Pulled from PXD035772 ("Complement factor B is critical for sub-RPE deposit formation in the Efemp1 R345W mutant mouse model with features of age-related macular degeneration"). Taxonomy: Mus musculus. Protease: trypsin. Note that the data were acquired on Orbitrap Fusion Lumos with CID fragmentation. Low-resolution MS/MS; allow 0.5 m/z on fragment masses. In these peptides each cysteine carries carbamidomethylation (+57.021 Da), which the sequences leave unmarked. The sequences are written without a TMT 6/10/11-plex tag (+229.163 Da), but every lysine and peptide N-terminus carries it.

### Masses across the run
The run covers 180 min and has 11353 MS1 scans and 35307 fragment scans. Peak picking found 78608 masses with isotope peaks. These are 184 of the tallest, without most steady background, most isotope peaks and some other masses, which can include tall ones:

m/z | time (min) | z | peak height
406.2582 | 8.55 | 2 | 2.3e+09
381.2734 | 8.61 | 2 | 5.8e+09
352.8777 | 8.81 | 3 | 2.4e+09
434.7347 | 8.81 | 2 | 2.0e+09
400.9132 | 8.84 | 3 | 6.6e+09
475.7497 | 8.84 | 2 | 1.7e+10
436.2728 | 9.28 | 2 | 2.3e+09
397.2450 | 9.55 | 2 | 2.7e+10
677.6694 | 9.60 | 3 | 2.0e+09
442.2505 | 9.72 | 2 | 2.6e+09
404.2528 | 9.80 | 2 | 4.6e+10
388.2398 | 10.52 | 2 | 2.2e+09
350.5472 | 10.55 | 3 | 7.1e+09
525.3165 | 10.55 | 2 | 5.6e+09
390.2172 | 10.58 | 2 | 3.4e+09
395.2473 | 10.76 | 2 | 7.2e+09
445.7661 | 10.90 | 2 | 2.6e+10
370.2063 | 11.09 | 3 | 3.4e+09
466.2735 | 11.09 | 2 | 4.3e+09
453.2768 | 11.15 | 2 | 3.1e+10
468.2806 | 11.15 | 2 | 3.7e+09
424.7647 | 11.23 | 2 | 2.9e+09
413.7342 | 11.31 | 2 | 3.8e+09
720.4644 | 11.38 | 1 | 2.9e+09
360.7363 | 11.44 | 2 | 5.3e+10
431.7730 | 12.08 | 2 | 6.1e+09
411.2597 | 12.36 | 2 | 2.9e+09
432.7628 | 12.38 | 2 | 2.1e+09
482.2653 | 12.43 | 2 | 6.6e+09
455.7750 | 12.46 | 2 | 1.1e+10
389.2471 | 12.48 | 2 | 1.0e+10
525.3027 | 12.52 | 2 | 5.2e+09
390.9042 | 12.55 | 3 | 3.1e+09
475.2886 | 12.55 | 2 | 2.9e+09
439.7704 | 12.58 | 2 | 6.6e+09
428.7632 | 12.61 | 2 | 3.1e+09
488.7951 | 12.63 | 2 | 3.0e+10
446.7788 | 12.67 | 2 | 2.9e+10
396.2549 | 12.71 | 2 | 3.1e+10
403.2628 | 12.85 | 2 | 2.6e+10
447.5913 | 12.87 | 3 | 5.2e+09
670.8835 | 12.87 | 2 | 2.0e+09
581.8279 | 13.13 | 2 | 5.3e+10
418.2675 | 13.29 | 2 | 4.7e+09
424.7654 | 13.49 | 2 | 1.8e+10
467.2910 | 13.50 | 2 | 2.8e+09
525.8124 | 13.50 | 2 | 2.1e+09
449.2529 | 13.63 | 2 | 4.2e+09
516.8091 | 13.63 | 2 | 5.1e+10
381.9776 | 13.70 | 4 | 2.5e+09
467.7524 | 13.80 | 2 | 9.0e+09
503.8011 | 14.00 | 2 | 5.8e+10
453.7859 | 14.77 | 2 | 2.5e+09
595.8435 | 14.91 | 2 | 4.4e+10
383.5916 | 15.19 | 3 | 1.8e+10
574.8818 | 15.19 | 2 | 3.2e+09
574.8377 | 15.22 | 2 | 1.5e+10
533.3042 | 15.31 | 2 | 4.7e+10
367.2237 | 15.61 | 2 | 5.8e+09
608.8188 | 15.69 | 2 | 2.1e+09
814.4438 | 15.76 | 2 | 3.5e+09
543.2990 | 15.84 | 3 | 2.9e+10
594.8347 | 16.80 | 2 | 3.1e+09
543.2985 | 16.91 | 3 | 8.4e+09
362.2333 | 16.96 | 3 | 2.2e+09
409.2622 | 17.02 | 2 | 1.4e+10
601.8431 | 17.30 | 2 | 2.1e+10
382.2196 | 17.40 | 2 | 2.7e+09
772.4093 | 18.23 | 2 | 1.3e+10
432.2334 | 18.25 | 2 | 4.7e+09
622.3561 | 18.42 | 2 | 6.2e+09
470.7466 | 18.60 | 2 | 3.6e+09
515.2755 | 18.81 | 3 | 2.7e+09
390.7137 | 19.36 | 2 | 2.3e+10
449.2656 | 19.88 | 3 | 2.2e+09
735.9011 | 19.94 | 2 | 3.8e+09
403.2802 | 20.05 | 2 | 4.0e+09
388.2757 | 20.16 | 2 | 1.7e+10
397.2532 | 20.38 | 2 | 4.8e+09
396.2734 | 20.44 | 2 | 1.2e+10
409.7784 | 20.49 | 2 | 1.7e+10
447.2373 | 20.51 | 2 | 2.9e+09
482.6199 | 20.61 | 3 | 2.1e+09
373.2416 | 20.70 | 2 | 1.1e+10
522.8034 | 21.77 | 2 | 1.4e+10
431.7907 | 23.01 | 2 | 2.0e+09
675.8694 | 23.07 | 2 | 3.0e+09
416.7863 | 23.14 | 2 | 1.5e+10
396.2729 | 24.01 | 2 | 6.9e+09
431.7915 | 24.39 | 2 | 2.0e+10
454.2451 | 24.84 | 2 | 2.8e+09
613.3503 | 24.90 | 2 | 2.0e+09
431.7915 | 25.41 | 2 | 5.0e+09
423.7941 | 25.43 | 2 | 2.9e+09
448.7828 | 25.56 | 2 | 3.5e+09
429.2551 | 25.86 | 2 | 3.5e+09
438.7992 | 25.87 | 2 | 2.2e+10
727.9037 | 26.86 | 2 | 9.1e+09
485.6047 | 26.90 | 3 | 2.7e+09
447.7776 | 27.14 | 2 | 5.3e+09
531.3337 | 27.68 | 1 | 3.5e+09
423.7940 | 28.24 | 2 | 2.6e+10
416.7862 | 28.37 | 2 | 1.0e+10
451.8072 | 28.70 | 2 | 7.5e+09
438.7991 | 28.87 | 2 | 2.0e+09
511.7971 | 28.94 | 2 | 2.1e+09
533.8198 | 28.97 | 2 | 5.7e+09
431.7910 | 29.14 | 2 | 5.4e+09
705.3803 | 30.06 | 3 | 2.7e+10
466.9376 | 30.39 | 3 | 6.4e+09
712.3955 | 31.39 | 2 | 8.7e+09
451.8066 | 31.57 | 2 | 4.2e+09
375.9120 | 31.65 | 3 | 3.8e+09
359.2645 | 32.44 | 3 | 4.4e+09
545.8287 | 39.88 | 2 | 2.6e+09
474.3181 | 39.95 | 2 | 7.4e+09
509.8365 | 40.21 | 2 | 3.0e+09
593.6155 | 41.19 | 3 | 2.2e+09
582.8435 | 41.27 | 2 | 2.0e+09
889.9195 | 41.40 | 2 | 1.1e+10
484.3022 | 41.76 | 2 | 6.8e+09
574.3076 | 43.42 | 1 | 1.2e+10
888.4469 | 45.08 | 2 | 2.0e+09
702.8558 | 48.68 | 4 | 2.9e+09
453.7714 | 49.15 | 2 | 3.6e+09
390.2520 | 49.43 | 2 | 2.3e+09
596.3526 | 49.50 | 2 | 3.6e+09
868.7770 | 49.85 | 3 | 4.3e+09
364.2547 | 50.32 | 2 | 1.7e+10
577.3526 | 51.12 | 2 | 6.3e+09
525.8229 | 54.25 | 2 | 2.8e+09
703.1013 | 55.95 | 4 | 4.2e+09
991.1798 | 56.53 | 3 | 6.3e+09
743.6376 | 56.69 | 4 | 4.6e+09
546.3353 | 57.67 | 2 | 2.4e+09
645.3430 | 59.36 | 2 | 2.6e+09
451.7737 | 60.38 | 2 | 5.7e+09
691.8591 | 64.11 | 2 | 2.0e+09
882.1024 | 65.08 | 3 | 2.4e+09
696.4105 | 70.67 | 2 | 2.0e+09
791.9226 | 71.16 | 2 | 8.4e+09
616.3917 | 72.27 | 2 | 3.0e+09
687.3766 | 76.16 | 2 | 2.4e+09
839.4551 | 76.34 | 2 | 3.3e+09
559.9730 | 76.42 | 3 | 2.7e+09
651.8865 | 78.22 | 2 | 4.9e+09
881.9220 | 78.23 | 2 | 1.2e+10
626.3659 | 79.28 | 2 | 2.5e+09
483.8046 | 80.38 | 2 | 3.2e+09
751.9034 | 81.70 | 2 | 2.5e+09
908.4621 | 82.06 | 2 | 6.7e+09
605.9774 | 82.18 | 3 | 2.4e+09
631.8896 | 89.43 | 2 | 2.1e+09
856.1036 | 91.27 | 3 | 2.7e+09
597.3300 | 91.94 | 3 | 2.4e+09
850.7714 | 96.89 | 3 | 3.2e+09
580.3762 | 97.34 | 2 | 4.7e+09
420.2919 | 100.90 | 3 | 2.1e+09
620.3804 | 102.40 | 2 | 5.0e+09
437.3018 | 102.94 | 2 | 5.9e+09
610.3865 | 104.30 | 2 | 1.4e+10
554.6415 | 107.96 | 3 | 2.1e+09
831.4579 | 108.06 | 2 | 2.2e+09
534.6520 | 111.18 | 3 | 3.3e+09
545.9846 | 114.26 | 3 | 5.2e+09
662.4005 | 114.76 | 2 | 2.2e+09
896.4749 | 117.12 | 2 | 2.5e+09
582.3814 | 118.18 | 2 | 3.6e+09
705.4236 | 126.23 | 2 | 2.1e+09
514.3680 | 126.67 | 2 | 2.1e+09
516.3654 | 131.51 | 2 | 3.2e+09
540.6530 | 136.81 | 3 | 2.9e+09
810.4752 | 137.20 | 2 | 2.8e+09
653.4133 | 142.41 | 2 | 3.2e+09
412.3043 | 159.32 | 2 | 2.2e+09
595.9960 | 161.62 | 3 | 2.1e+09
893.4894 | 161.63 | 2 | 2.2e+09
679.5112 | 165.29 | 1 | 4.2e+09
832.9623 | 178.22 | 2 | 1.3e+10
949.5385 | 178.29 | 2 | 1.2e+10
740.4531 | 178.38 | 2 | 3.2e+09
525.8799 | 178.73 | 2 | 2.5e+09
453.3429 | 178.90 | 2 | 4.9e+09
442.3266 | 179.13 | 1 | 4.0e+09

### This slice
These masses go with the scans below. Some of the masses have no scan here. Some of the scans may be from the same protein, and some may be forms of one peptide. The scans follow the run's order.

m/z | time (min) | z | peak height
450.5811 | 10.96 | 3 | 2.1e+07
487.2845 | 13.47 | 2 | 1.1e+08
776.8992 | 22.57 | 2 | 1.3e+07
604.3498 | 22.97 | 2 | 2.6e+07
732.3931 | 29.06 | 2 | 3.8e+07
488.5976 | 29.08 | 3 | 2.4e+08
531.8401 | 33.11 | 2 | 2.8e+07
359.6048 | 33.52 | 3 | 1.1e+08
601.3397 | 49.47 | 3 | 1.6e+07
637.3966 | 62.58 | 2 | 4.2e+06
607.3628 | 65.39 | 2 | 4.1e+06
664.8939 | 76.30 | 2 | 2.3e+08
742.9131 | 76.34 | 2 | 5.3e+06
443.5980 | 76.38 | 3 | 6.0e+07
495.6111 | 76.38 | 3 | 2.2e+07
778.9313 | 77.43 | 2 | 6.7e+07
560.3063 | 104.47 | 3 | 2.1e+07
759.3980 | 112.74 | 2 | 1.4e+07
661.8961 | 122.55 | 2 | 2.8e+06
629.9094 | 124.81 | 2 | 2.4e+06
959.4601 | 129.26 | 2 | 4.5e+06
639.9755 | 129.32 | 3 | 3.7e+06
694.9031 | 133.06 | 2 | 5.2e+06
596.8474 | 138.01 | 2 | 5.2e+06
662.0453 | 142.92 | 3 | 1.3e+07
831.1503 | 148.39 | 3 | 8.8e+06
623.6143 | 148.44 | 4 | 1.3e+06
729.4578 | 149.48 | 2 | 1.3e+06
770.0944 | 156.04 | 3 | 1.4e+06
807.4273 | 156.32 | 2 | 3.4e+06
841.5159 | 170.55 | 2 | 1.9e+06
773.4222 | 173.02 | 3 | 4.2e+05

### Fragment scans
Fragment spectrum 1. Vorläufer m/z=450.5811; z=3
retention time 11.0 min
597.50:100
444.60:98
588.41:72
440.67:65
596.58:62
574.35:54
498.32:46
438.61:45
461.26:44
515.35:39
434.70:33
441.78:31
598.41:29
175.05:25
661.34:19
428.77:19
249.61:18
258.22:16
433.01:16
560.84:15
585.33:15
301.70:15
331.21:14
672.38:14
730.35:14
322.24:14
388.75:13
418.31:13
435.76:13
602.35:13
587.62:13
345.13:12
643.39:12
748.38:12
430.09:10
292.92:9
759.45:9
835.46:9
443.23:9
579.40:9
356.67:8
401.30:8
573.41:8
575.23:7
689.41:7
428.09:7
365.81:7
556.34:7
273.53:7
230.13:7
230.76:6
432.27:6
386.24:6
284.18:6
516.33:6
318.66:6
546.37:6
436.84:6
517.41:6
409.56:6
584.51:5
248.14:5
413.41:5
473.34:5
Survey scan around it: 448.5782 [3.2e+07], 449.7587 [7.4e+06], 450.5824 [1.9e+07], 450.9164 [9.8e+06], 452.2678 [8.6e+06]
Shortlist:
1. SGSISSSPSRR: confident, 99%
Protein: Delta(14)-sterol reductase LBR (Lbr, Q3U9G9)
Interpreted peaks: 175.05 [y1] | 258.22 [y4(2+)] | 301.70 [y5(2+)] | 322.24 [b5-H2O(2+)] | 331.21 [y2] | 365.81 [b6-H2O(2+)] | 388.75 [y7(2+)] | 418.31 [y3 or b7(2+)] | 443.23 [b3-H2O] | 444.60 [p-H2O(3+)] | 461.26 [b3] | 498.32 [y4-NH3] | 515.35 [y4] | 516.33 [y4 iso1] | 546.37 [a4] | 556.34 [b4-H2O] | 574.35 [b4] | 575.23 [b4 iso1] | 579.40 [b10-H2O(2+)] | 585.33 [y5-NH3] | 588.41 [b10(2+)] | 602.35 [y5] | 643.39 [b5-H2O] | 661.34 [b5] | 672.38 [y6-NH3] | 689.41 [y6] | 730.35 [b6-H2O] | 748.38 [b6] | 835.46 [b7]

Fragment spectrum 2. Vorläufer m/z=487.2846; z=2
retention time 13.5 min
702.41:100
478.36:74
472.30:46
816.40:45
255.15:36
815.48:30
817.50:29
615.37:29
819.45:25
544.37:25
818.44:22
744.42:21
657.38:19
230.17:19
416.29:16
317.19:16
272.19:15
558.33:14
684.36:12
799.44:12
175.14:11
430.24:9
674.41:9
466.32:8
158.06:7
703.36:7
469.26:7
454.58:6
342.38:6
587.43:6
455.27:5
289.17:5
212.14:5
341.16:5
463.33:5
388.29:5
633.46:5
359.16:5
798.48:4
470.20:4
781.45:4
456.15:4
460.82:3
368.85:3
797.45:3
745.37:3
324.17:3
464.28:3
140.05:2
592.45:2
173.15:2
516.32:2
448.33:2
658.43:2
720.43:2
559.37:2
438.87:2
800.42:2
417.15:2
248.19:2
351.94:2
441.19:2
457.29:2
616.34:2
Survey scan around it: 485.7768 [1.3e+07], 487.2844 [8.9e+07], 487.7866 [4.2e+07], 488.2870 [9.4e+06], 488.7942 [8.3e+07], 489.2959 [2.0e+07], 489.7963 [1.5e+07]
Shortlist:
1. SVQASPR: confident, 99%
Protein: Sushi domain-containing protein 2 (Susd2, Q9DBX3)
Interpreted peaks: 158.06 [y1-NH3] | 175.14 [y1] | 255.15 [y2-NH3] | 272.19 [y2] | 289.17 [a1] | 317.19 [b1] | 341.16 [y3-H2O] | 359.16 [y3] | 388.29 [a2] | 416.29 [b2] | 417.15 [b2 iso1] | 430.24 [y4] | 478.36 [p-H2O(2+)] | 516.32 [a3] | 544.37 [b3] | 558.33 [y5] | 559.37 [y5 iso1] | 587.43 [a4] | 615.37 [b4] | 616.34 [b4 iso1] | 657.38 [y6] | 658.43 [y6 iso1] | 674.41 [a5] | 684.36 [b5-H2O] | 702.41 [b5] | 703.36 [b5 iso1] | 781.45 [b6-H2O] | 799.44 [b6] | 800.42 [b6 iso1]

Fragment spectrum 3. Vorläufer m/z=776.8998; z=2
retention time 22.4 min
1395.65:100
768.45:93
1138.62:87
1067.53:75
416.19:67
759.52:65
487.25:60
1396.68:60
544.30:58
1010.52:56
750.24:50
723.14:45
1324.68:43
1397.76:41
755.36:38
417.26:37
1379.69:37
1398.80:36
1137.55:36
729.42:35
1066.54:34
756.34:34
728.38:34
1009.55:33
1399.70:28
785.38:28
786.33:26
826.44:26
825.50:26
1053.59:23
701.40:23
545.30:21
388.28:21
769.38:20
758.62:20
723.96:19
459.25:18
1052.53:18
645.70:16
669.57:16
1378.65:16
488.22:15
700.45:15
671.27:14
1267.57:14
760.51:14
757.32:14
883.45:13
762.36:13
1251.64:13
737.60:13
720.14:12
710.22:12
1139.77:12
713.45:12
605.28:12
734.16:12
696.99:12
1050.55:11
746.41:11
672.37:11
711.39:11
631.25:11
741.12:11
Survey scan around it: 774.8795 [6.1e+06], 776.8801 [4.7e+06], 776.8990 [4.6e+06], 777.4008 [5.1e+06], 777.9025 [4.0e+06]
Shortlist: no peptide assigned

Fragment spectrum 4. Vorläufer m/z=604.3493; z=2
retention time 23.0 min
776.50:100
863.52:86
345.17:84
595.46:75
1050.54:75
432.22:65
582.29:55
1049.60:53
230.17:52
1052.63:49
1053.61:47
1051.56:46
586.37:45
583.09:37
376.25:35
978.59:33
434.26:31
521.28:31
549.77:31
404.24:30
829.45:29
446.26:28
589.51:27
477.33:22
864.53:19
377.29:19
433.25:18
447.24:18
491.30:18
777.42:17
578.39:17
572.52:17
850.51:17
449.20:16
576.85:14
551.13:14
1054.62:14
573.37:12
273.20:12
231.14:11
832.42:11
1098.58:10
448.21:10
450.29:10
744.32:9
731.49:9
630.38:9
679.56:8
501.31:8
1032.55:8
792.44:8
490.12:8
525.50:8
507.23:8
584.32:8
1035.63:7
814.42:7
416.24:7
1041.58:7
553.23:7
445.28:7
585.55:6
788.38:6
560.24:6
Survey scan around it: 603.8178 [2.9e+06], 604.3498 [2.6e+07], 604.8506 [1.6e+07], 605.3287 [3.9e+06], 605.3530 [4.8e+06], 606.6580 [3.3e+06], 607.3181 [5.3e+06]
Shortlist:
1. DSPTTTK: confident, 99%
Protein: Rho GTPase-activating protein 12 (Arhgap12, Q8C0D4)
Interpreted peaks: 345.17 [b1] | 376.25 [y1] | 404.24 [a2] | 432.22 [b2] | 433.25 [b2 iso1] | 477.33 [y2] | 501.31 [a3] | 560.24 [y3-H2O] | 578.39 [y3] | 595.46 [p-H2O(2+)] | 630.38 [b4] | 679.56 [y4] | 731.49 [b5] | 776.50 [y5] | 777.42 [y5 iso1] | 814.42 [b6-H2O] | 832.42 [b6] | 863.52 [y6] | 864.53 [y6 iso1]

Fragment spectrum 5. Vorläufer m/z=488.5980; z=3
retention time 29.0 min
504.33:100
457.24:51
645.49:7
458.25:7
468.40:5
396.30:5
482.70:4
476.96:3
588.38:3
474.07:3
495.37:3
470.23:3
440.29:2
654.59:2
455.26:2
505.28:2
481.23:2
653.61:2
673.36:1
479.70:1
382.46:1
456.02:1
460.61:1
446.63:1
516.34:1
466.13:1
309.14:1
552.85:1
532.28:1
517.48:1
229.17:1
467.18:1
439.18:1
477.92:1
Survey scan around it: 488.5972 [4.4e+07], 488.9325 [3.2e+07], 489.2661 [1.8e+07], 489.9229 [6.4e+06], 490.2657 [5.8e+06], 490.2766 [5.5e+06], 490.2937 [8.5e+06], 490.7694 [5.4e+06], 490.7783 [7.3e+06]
Shortlist:
1. RYIETDPANR: confident, 99%
Protein: Gelsolin (Gsn, P13020)
Interpreted peaks: 396.30 [b4(2+)] | 440.29 [y4-NH3] | 457.24 [y4] | 482.70 [p-H2O(3+)] | 495.37 [b6-H2O(2+)] | 504.33 [b6(2+)] | 588.38 [b8(2+)]

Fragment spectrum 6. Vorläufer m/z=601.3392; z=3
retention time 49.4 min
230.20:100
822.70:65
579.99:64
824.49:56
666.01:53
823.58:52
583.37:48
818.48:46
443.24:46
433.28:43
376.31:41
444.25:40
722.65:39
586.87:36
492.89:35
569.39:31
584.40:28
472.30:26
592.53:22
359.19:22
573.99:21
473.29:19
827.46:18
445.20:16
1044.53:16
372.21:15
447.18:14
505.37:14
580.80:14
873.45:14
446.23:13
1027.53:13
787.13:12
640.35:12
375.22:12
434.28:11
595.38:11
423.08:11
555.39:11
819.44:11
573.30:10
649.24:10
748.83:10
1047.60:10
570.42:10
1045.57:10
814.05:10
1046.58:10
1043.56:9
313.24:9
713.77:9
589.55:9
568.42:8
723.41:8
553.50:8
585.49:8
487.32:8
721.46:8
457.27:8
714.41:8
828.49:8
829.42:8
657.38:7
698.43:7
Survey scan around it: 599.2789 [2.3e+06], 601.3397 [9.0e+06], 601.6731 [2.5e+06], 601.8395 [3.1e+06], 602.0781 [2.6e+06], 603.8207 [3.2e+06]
Shortlist:
1. EIPATSRPSEEK: confident, 99%
Protein: Ataxin-1 (Atxn1, P54254)
Interpreted peaks: 359.19 [b1] | 376.31 [y1] | 472.30 [b2] | 487.32 [y2-H2O] | 492.89 [b7(2+)] | 505.37 [y2] | 569.39 [b3] | 570.42 [b3 iso1] | 595.38 [p-H2O(3+)] | 640.35 [b4 or b10-H2O(2+)] | 649.24 [b10(2+)] | 666.01 [y10(2+)] | 721.46 [y4] | 722.65 [y11(2+)] | 818.48 [y5] | 819.44 [y5 iso1] | 828.49 [b6] | 1043.56 [y7-H2O] | 1044.53 [y7-NH3] | 1045.57 [y7-NH3 iso1]

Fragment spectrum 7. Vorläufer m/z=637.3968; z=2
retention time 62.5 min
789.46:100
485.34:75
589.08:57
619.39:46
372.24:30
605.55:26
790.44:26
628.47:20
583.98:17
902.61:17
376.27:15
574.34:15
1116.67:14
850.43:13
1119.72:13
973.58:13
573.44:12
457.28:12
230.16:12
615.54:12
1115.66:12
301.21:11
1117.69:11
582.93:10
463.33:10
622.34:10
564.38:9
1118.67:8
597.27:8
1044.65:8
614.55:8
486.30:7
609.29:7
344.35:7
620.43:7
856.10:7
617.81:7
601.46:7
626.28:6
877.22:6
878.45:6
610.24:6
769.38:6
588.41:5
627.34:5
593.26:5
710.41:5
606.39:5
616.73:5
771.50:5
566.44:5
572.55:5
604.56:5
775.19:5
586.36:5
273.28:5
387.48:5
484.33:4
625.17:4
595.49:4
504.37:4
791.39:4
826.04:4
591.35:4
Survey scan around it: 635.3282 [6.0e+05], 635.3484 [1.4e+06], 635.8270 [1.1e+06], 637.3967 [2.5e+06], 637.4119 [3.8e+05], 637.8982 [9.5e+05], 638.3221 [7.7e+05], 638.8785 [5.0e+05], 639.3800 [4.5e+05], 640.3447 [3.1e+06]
Shortlist:
1. AALPQTSK: confident, 98%
Protein: Proline rich 36 (Prr36, E9PV26)
Interpreted peaks: 273.28 [a1] | 301.21 [b1] | 344.35 [a2] | 372.24 [b2] | 376.27 [y1] | 457.28 [a3] | 463.33 [y2] | 485.34 [b3] | 486.30 [b3 iso1] | 564.38 [y3] | 628.47 [p-H2O(2+)] | 710.41 [b5] | 771.50 [y5-H2O] | 789.46 [y5] | 790.44 [y5 iso1] | 902.61 [y6] | 973.58 [y7]

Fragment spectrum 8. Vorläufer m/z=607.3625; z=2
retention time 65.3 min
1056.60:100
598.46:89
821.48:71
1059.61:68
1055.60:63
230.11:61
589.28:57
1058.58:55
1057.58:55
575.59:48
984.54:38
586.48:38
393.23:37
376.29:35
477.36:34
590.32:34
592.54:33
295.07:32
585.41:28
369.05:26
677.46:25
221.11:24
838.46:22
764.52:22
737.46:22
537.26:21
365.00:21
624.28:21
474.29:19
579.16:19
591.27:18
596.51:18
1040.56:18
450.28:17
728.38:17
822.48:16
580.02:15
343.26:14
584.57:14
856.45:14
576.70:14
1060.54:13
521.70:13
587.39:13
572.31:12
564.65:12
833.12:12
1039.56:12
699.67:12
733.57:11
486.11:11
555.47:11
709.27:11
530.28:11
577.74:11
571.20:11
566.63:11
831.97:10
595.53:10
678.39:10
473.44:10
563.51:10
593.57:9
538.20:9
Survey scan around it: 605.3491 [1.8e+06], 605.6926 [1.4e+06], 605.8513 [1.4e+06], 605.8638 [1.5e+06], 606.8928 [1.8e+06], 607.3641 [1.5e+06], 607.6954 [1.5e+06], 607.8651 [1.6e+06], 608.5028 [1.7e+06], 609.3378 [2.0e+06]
Shortlist:
1. YGSSLTK: confident, 99%
Protein: Zinc finger protein 37 (Zfp37, P17141) (or a close relative)
Interpreted peaks: 376.29 [y1] | 393.23 [b1] | 450.28 [b2] | 477.36 [y2] | 537.26 [b3] | 538.20 [b3 iso1] | 598.46 [p-H2O(2+)] | 624.28 [b4] | 677.46 [y4] | 678.39 [y4 iso1] | 737.46 [b5] | 764.52 [y5] | 821.48 [y6] | 822.48 [y6 iso1] | 838.46 [b6]

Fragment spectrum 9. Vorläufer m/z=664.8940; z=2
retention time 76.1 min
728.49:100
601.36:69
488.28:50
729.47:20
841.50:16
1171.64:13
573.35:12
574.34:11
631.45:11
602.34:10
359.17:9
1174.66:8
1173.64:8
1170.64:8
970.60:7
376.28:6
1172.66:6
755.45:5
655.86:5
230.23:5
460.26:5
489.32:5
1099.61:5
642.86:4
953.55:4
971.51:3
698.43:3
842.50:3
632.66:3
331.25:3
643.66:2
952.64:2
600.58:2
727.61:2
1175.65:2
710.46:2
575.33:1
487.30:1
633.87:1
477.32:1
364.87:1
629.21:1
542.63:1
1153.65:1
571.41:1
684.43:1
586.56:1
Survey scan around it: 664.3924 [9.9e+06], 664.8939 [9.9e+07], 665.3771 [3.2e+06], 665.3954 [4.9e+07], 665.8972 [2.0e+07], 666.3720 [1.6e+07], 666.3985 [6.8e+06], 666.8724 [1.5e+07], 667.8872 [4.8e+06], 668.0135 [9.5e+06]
Shortlist:
1. EELPGPTK: confident, 99%
Protein: Rod cGMP-specific 3',5'-cyclic phosphodiesterase subunit beta (Pde6b, P23440)
Interpreted peaks: 331.25 [a1] | 359.17 [b1] | 376.28 [y1] | 477.32 [y2] | 488.28 [b2] | 489.32 [b2 iso1] | 573.35 [a3] | 601.36 [b3] | 602.34 [b3 iso1] | 631.45 [y4] | 655.86 [p-H2O(2+)] | 698.43 [b4] | 710.46 [y5-H2O] | 728.49 [y5] | 729.47 [y5 iso1] | 755.45 [b5] | 841.50 [y6] | 842.50 [y6 iso1] | 952.64 [y7-H2O] | 970.60 [y7] | 971.51 [y7 iso1]

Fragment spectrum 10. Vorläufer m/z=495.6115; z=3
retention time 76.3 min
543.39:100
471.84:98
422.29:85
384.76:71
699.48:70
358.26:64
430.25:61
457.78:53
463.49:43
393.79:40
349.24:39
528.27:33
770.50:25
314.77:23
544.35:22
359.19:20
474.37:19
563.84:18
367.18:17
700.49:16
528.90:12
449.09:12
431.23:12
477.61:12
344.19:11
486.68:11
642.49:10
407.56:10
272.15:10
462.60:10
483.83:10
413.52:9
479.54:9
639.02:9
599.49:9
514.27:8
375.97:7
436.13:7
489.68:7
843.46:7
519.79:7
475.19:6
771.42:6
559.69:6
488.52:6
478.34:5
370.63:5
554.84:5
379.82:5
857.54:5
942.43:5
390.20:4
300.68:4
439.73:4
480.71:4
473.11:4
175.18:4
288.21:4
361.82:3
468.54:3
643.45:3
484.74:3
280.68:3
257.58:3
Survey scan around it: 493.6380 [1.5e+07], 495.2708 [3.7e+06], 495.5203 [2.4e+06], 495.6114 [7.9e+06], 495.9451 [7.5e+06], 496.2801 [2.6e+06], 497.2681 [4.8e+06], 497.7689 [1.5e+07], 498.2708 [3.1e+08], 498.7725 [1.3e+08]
Shortlist:
1. HM[Oxidation]NSAGVLAALR: confident, 99%
Protein: 3'(2'),5'-bisphosphate nucleotidase 1 (Bpnt1, A0A1B0GRV0)
Interpreted peaks: 175.18 [y1] | 272.15 [y5(2+)] | 288.21 [y2] | 314.77 [b3(2+)] | 358.26 [b4(2+)] | 359.19 [y3] | 367.18 [b1] | 393.79 [b5(2+)] | 422.29 [b6(2+)] | 430.25 [y4] | 431.23 [y4 iso1] | 471.84 [b7(2+)] | 486.68 [y10(2+)] | 514.27 [b2] | 528.27 [b8(2+)] | 543.39 [y5] | 544.35 [y5 iso1] | 554.84 [b9-H2O(2+)] | 563.84 [b9(2+)] | 599.49 [b10(2+)] | 642.49 [y6] | 643.45 [y6 iso1] | 699.48 [y7] | 700.49 [y7 iso1] | 770.50 [y8] | 771.42 [y8 iso1] | 843.46 [b6] | 857.54 [y9] | 942.43 [b7]

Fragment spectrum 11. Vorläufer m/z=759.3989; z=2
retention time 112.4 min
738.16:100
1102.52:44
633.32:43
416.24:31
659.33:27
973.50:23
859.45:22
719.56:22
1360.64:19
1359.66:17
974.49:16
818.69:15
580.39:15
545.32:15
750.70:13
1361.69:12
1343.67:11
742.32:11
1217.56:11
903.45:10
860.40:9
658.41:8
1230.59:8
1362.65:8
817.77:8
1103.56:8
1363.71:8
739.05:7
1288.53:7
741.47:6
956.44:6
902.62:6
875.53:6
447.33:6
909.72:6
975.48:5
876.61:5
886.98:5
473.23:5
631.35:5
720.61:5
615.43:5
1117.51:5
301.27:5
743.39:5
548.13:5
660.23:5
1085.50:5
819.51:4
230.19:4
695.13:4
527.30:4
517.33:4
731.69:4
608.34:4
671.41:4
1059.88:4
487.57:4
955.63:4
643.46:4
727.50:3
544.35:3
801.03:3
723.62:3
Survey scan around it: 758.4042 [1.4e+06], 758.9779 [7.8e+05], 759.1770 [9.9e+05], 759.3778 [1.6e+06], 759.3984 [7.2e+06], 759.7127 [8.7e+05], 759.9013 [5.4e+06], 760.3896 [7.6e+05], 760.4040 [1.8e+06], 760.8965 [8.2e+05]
Shortlist:
1. ADENPFAQGALR: confident, 99%
Protein: Gelsolin (Gsn, P13020)
Interpreted peaks: 301.27 [b1] | 416.24 [y4 or b2] | 517.33 [a3] | 544.35 [y5] | 545.32 [b3] | 615.43 [y6] | 631.35 [a4] | 659.33 [b4] | 660.23 [b4 iso1] | 750.70 [p-H2O(2+)] | 859.45 [y8] | 860.40 [y8 iso1] | 875.53 [a6] | 903.45 [b6] | 973.50 [y9] | 974.49 [b7] | 975.48 [b7 iso1] | 1102.52 [y10] | 1103.56 [y10 iso1] | 1217.56 [y11] | 1230.59 [b10] | 1343.67 [b11]

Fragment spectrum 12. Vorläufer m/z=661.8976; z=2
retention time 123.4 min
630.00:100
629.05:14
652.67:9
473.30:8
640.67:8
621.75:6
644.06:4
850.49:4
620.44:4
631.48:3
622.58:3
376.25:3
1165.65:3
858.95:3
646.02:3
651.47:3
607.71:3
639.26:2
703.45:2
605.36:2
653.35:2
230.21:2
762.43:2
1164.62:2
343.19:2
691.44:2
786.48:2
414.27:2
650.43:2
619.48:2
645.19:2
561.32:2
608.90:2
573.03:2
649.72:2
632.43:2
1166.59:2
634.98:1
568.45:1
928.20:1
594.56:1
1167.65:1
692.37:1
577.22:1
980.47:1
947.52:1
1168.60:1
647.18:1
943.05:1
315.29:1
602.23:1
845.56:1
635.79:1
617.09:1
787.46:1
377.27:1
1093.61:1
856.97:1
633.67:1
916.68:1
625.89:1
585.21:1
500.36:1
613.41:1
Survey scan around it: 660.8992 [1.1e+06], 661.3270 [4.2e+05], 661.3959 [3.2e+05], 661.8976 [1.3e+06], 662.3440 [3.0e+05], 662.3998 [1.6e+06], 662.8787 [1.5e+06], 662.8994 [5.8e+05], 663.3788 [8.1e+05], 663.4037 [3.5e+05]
Shortlist:
1. LAM[Oxidation]AAFPK: probable, 90%
Protein: Cytochrome c oxidase subunit 7A2, mitochondrial (Cox7a2, P48771)
Interpreted peaks: 376.25 [y1] | 473.30 [y2] | 620.44 [y3] | 652.67 [p-H2O(2+)] | 703.45 [b5] | 762.43 [y5] | 850.49 [b6]

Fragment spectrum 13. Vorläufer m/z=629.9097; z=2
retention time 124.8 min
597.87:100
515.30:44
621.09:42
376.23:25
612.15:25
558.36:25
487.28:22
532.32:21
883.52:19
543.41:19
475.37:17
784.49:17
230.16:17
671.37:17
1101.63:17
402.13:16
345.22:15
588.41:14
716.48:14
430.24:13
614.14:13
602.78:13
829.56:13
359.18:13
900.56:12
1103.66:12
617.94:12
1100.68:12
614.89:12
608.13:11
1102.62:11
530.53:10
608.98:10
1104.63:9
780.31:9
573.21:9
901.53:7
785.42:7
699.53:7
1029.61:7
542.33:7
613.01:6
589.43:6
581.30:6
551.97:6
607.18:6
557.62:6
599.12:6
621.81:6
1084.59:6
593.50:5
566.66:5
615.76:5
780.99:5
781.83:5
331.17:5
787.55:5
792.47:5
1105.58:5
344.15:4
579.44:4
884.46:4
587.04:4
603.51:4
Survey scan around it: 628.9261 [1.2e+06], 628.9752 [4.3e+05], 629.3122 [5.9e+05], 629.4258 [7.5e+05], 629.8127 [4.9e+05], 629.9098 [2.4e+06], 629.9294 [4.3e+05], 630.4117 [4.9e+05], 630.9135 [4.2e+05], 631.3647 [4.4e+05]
Shortlist:
1. EALQLVK: confident, 99%
Protein: Mitoguardin 2 (Miga2, Q8BK03) (or a close relative)
Interpreted peaks: 331.17 [a1] | 359.18 [b1] | 376.23 [y1] | 402.13 [a2] | 430.24 [b2] | 475.37 [y2] | 515.30 [a3] | 543.41 [b3] | 588.41 [y3] | 589.43 [y3 iso1] | 621.09 [p-H2O(2+)] | 671.37 [b4] | 699.53 [y4-NH3] | 716.48 [y4] | 784.49 [b5] | 785.42 [b5 iso1] | 829.56 [y5] | 883.52 [b6] | 884.46 [b6 iso1] | 900.56 [y6] | 901.53 [y6 iso1]

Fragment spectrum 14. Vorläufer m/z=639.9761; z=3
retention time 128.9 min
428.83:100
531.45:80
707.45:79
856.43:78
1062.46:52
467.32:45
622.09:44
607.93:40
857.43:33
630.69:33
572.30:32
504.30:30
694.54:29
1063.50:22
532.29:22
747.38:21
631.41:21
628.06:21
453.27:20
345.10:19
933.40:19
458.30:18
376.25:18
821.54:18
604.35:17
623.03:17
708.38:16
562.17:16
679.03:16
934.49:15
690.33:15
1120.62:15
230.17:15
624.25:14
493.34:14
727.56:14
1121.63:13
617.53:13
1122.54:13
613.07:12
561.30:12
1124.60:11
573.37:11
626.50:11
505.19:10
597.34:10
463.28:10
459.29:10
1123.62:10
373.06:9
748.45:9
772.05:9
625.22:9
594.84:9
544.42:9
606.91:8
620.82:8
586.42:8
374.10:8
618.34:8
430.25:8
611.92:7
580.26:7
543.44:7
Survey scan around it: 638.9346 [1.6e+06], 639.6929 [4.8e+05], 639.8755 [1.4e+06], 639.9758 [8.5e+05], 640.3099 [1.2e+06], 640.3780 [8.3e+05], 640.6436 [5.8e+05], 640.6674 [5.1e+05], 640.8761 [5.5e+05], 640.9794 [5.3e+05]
Shortlist:
1. CTAQGWEPEVPCVR: confident, 99%
Protein: Complement factor H (Cfh, P06909)
Interpreted peaks: 428.83 [y7(2+)] | 463.28 [a2] | 467.32 [b6(2+)] | 493.34 [y8(2+)] | 531.45 [y4 or b7(2+)] | 562.17 [b3] | 580.26 [b8(2+)] | 586.42 [y9(2+)] | 679.03 [y11(2+)] | 690.33 [b4] | 694.54 [b10(2+)] | 747.38 [b5] | 748.45 [b5 iso1] | 856.43 [y7] | 857.43 [y7 iso1] | 933.40 [b6] | 1062.46 [b7] | 1063.50 [b7 iso1]

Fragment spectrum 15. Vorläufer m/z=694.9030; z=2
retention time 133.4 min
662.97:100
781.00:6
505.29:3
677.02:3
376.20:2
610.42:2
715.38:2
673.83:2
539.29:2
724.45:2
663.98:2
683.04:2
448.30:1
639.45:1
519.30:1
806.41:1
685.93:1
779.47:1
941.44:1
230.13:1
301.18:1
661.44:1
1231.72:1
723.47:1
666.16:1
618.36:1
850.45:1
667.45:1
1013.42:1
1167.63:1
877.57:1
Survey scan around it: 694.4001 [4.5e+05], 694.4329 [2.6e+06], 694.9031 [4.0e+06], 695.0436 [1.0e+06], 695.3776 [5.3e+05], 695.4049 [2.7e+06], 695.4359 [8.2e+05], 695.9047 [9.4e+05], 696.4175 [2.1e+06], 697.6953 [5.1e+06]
Shortlist:
1. AFAM[Oxidation]IAYK: probable, 90%
Protein: Poly(rC)-binding protein 3 (Pcbp3, P57722)
Interpreted peaks: 376.20 [y1] | 539.29 [y2] | 850.45 [b6]

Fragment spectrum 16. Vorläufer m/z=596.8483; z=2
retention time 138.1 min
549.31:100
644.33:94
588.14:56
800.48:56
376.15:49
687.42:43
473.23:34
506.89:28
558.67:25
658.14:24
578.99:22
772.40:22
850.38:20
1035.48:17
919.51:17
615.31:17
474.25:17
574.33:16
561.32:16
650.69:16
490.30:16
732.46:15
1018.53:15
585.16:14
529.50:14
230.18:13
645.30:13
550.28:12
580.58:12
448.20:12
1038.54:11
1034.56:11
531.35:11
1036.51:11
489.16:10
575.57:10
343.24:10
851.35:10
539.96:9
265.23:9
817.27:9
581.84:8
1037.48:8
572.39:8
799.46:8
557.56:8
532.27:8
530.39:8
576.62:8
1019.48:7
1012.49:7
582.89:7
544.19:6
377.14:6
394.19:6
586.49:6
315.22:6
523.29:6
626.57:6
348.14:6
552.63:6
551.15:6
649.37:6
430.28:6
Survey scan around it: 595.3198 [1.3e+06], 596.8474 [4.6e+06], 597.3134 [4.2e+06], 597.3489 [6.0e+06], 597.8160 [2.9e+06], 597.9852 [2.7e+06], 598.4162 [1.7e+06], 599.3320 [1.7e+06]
Shortlist:
1. LSVDQFVR: confident, 99%
Protein: Apolipoprotein B-100 (Apob, E9Q414)
Interpreted peaks: 315.22 [a1] | 343.24 [b1] | 430.28 [b2] | 549.31 [y4] | 550.28 [y4 iso1] | 588.14 [p-H2O(2+)] | 644.33 [b4] | 645.30 [b4 iso1] | 772.40 [b5] | 850.38 [y7] | 851.35 [y7 iso1] | 919.51 [b6] | 1018.53 [b7] | 1019.48 [b7 iso1]

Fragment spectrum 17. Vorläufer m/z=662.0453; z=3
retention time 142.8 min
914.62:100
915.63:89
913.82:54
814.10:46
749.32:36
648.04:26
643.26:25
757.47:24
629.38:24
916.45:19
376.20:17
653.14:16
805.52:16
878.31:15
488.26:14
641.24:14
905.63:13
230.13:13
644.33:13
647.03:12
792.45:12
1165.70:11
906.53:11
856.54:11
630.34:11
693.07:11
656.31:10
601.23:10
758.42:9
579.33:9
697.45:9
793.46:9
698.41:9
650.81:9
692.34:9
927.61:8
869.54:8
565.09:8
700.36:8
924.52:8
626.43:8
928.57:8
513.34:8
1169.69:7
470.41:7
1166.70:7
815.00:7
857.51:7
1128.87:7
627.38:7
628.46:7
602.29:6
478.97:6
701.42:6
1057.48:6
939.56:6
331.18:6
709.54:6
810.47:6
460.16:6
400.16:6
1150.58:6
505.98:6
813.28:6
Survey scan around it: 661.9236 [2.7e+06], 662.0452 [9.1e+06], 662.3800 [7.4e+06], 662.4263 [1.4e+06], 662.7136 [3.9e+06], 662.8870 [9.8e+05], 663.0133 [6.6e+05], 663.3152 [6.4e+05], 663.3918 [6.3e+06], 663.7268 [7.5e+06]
Shortlist:
1. EEIVGVATFYNRK: confident, 99%
Protein: Rod cGMP-specific 3',5'-cyclic phosphodiesterase subunit beta (Pde6b, P23440) (or a close relative)
Interpreted peaks: 331.18 [a1] | 376.20 [y1] | 460.16 [a2] | 478.97 [y5(2+)] | 488.26 [b2] | 505.98 [b8-H2O(2+)] | 565.09 [y7(2+)] | 579.33 [b9-H2O(2+)] | 601.23 [b3] | 629.38 [y3-NH3] | 630.34 [y3-NH3 iso1] | 643.26 [y9(2+)] | 656.31 [p-H2O(3+)] | 692.34 [y10(2+)] | 700.36 [b4] | 749.32 [y11(2+)] | 757.47 [b5] | 758.42 [b5 iso1] | 792.45 [y4-NH3] | 856.54 [b6] | 857.51 [b6 iso1] | 927.61 [b7] | 939.56 [y5-NH3] | 1057.48 [y6]

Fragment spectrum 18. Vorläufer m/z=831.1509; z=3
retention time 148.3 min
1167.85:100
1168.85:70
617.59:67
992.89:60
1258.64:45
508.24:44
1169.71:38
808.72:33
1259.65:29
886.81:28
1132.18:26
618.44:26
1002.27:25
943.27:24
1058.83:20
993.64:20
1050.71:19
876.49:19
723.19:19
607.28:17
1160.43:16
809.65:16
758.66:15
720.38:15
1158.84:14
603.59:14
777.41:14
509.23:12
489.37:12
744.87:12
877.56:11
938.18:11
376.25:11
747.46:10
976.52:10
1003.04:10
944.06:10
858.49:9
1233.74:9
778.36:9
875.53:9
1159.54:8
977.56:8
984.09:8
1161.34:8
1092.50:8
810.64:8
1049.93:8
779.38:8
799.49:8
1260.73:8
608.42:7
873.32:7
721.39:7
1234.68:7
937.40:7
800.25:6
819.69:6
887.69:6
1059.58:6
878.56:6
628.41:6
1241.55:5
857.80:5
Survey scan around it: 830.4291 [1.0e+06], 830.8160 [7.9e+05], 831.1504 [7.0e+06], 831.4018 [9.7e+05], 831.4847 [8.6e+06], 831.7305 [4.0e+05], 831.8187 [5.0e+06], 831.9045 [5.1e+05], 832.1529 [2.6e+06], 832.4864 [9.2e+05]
Shortlist:
1. YDVLGVKPNATQEELK: confident, 99%
Protein: DnaJ homolog subfamily A member 1 (Dnaja1, P63037)
Interpreted peaks: 376.25 [y1] | 489.37 [y2] | 508.24 [b2] | 509.23 [b2 iso1] | 607.28 [b3] | 608.42 [b3 iso1] | 617.59 [b7(2+)] | 720.38 [b4] | 721.39 [b4 iso1] | 723.19 [b9(2+)] | 747.46 [y4] | 758.66 [b10(2+)] | 777.41 [b5] | 778.36 [b5 iso1] | 799.49 [y10-H2O(2+)] | 808.72 [y10(2+)] | 873.32 [b12(2+)] | 875.53 [y5] | 876.49 [b6] | 877.56 [b6 iso1] | 886.81 [y12(2+)] | 937.40 [b13(2+)] | 943.27 [y13(2+)] | 976.52 [y6] | 992.89 [y14(2+)] | 1002.27 [b14(2+)] | 1058.83 [b15(2+)] | 1233.74 [b7] | 1234.68 [b7 iso1] | 1241.55 [y9-NH3] | 1258.64 [y9] | 1259.65 [y9 iso1]

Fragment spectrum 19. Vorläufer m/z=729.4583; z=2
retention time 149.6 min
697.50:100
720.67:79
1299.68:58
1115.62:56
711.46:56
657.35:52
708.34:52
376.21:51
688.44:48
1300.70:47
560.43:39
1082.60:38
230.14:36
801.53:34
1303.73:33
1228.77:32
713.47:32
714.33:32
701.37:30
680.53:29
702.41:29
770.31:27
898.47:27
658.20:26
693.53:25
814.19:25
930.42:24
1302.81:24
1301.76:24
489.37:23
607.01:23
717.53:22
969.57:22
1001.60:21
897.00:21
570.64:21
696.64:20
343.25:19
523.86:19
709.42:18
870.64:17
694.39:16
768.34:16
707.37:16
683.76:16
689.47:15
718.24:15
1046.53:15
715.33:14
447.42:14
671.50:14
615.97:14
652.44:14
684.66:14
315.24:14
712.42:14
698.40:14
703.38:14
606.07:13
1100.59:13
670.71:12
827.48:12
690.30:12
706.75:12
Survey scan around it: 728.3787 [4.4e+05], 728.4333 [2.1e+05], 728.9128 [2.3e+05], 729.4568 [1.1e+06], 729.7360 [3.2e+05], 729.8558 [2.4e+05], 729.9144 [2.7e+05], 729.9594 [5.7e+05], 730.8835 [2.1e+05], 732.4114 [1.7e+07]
Shortlist:
1. INAEIQALK: confident, 99%
Protein: Apolipoprotein B-100 (Apob, E9Q414)
Interpreted peaks: 315.24 [a1] | 343.25 [b1] | 376.21 [y1] | 489.37 [y2] | 560.43 [y3] | 657.35 [b4] | 658.20 [b4 iso1] | 688.44 [y4] | 689.47 [y4 iso1] | 720.67 [p-H2O(2+)] | 770.31 [b5] | 801.53 [y5] | 898.47 [b6] | 930.42 [y6] | 969.57 [b7] | 1001.60 [y7] | 1082.60 [b8] | 1115.62 [y8]

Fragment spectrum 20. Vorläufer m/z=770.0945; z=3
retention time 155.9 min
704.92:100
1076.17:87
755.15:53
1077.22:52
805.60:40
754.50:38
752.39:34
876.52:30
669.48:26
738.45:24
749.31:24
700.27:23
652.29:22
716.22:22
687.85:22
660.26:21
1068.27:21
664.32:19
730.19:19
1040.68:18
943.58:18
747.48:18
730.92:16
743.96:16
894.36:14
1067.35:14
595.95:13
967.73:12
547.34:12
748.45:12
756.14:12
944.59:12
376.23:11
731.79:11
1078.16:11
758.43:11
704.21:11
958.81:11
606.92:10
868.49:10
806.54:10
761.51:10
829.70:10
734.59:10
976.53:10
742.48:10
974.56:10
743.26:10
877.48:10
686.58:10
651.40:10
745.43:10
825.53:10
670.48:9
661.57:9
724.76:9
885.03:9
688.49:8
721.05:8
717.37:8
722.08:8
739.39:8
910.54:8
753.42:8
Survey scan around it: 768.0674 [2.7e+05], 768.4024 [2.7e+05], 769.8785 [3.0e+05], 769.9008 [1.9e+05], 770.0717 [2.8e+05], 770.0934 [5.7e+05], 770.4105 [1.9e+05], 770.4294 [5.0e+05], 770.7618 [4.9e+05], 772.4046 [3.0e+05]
Shortlist:
1. YEESLRPNFPVSIGNK: probable, 85%
Protein: Complement factor H (Cfh, P06909)
Interpreted peaks: 376.23 [y1] | 547.34 [y3] | 651.40 [b3 or y10(2+)] | 660.26 [y4] | 738.45 [b4] | 739.39 [b4 iso1] | 747.48 [y5] | 829.70 [y13(2+)] | 894.36 [y14(2+)] | 943.58 [y7] | 944.59 [y7 iso1] | 958.81 [y15(2+)]

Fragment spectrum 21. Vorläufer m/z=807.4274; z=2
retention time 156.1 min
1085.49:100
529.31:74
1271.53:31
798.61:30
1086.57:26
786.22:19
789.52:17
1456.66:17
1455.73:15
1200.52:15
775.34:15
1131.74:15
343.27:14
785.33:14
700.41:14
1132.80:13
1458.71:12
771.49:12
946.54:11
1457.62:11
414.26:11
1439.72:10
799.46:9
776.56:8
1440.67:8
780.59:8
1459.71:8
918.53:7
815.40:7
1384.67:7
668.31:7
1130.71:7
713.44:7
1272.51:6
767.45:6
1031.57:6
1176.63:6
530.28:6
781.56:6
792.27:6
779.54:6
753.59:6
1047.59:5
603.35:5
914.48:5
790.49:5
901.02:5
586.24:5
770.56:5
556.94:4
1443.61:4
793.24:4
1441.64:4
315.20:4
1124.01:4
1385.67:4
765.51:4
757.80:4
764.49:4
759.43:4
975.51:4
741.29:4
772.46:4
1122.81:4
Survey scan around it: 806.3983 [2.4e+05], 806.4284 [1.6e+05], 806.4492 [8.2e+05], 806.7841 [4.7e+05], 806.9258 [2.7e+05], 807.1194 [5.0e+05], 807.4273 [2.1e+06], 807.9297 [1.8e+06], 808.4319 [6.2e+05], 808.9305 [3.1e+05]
Shortlist:
1. LADGNVFTTGFSR: confident, 99%
Protein: Coronin-1C (Coro1c, Q9WUM4)
Interpreted peaks: 315.20 [a1] | 343.27 [b1] | 414.26 [b2] | 529.31 [b3] | 530.28 [b3 iso1] | 586.24 [b4] | 668.31 [y6] | 700.41 [b5] | 771.49 [a6] | 798.61 [p-H2O(2+)] | 815.40 [y7] | 914.48 [y8] | 918.53 [a7] | 946.54 [b7] | 1047.59 [b8] | 1085.49 [y10] | 1086.57 [y10 iso1] | 1130.71 [b9-H2O] | 1200.52 [y11] | 1271.53 [y12] | 1272.51 [y12 iso1] | 1439.72 [b12] | 1440.67 [b12 iso1]

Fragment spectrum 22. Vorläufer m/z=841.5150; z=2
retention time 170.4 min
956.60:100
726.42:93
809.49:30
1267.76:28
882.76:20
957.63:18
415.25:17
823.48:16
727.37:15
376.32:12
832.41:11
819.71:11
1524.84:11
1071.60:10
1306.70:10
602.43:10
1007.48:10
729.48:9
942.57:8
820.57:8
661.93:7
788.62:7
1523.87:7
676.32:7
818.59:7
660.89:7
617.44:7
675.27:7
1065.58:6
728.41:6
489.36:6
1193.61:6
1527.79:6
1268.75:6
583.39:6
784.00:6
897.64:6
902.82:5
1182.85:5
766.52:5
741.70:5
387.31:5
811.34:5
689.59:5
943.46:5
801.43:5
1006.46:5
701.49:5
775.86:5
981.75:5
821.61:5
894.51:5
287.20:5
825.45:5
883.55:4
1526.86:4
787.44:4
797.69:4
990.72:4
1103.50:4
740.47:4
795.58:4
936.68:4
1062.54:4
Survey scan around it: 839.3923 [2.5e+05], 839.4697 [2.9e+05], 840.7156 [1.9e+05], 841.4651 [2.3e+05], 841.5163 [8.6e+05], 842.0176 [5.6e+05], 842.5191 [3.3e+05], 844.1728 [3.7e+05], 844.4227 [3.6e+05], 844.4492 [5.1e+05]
Shortlist:
1. GQPVDPASVLLK: confident, 99%
Protein: Ataxin-1 (Atxn1, P54254)
Interpreted peaks: 287.20 [b1] | 376.32 [y1] | 387.31 [a2] | 415.25 [b2] | 489.36 [y2] | 583.39 [a4] | 602.43 [y3] | 701.49 [y4] | 726.42 [b5] | 727.37 [b5 iso1] | 788.62 [y5] | 823.48 [b6] | 832.41 [p-H2O(2+)] | 894.51 [b7] | 956.60 [y7] | 957.63 [y7 iso1] | 1062.54 [b9-H2O] | 1071.60 [y8] | 1193.61 [b10] | 1267.76 [y10] | 1268.75 [y10 iso1] | 1306.70 [b11]

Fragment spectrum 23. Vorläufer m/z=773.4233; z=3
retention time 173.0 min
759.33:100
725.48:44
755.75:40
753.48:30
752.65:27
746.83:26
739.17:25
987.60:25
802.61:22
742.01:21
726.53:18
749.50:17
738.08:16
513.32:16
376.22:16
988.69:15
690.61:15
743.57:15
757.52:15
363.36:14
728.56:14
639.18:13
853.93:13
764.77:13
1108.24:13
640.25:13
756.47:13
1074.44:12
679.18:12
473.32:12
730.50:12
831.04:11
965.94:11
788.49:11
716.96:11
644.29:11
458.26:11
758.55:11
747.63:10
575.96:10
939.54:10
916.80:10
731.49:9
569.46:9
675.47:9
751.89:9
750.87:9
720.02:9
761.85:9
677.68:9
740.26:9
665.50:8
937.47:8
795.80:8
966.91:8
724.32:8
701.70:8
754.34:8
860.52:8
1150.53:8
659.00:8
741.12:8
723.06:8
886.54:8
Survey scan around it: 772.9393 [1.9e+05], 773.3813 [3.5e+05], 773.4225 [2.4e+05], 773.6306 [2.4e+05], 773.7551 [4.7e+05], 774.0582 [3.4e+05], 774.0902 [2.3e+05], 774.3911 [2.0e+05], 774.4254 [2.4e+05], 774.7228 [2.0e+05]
Shortlist:
1. VFQALAQYQTDVPDHK: confident, 99%
Protein: Complement C3 (C3, P01027)
Interpreted peaks: 376.22 [y1] | 458.26 [b2-H2O] | 513.32 [y2] | 575.96 [b8(2+) or y8-H2O(2+)] | 675.47 [b4] | 690.61 [b10(2+)] | 725.48 [y4] | 726.53 [y4 iso1] | 730.50 [y10(2+)] | 788.49 [b5] | 939.54 [y6] | 987.60 [b7] | 988.69 [b7 iso1]

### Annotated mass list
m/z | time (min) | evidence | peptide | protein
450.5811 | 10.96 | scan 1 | SGSISSSPSRR | Lbr
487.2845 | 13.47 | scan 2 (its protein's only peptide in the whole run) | SVQASPR | Susd2 (rests on one peptide)
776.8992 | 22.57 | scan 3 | unlabelled | -
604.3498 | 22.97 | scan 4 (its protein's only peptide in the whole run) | DSPTTTK | Arhgap12 (rests on one peptide)
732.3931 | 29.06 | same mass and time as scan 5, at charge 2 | RYIETDPANR | Gsn
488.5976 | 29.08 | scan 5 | RYIETDPANR | Gsn
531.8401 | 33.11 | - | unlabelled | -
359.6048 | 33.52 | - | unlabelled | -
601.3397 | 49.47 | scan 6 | EIPATSRPSEEK | Atxn1
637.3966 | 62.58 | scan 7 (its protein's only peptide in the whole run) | AALPQTSK | Prr36 (rests on one peptide)
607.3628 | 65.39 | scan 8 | YGSSLTK | Zfp37 (or a close relative)
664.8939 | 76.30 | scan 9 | EELPGPTK | Pde6b
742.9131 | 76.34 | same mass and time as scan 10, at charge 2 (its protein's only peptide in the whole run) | HM[Oxidation]NSAGVLAALR | Bpnt1 (rests on one peptide)
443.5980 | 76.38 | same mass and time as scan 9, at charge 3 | EELPGPTK | Pde6b
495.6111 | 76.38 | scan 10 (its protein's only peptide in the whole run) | HM[Oxidation]NSAGVLAALR | Bpnt1 (rests on one peptide)
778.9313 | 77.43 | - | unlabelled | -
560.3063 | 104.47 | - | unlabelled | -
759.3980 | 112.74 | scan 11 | ADENPFAQGALR | Gsn
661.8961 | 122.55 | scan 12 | LAM[Oxidation]AAFPK | Cox7a2
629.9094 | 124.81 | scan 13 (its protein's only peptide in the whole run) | EALQLVK | Miga2 (or a close relative) (rests on one peptide)
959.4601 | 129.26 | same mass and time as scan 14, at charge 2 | CTAQGWEPEVPCVR | Cfh
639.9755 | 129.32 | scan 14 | CTAQGWEPEVPCVR | Cfh
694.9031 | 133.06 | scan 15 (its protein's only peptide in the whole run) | AFAM[Oxidation]IAYK | Pcbp3 (rests on one peptide)
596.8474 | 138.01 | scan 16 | LSVDQFVR | Apob
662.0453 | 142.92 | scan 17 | EEIVGVATFYNRK | Pde6b (or a close relative)
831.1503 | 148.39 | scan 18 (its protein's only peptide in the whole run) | YDVLGVKPNATQEELK | Dnaja1 (rests on one peptide)
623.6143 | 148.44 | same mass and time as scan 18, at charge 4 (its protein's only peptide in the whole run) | YDVLGVKPNATQEELK | Dnaja1 (rests on one peptide)
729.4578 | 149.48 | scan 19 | INAEIQALK | Apob
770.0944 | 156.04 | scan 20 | YEESLRPNFPVSIGNK | Cfh
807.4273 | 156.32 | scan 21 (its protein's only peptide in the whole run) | LADGNVFTTGFSR | Coro1c (rests on one peptide)
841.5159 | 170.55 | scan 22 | GQPVDPASVLLK | Atxn1
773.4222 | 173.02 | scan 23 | VFQALAQYQTDVPDHK | C3

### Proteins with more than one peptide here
- Scans 5 and 11: 2 peptides of Gelsolin (Gsn, P13020). These scans cover residues 314-325 and 727-736 of its 780 residues.
- Scans 6 and 22: 2 peptides of Ataxin-1 (Atxn1, P54254). These scans cover residues 18-29 and 674-685 of its 791 residues.
- Scans 9 and 17: 2 peptides of Rod cGMP-specific 3',5'-cyclic phosphodiesterase subunit beta (Pde6b, P23440). These scans cover residues 393-405 and 491-498 of its 856 residues. 1 of the peptides could also come from a close relative.
- Scans 14 and 20: 2 peptides of Complement factor H (Cfh, P06909). These scans cover residues 337-352 and 374-387 of its 1234 residues.
- Scans 16 and 19: 2 peptides of Apolipoprotein B-100 (Apob, E9Q414). These scans cover residues 2101-2108 and 2449-2457 of its 4505 residues.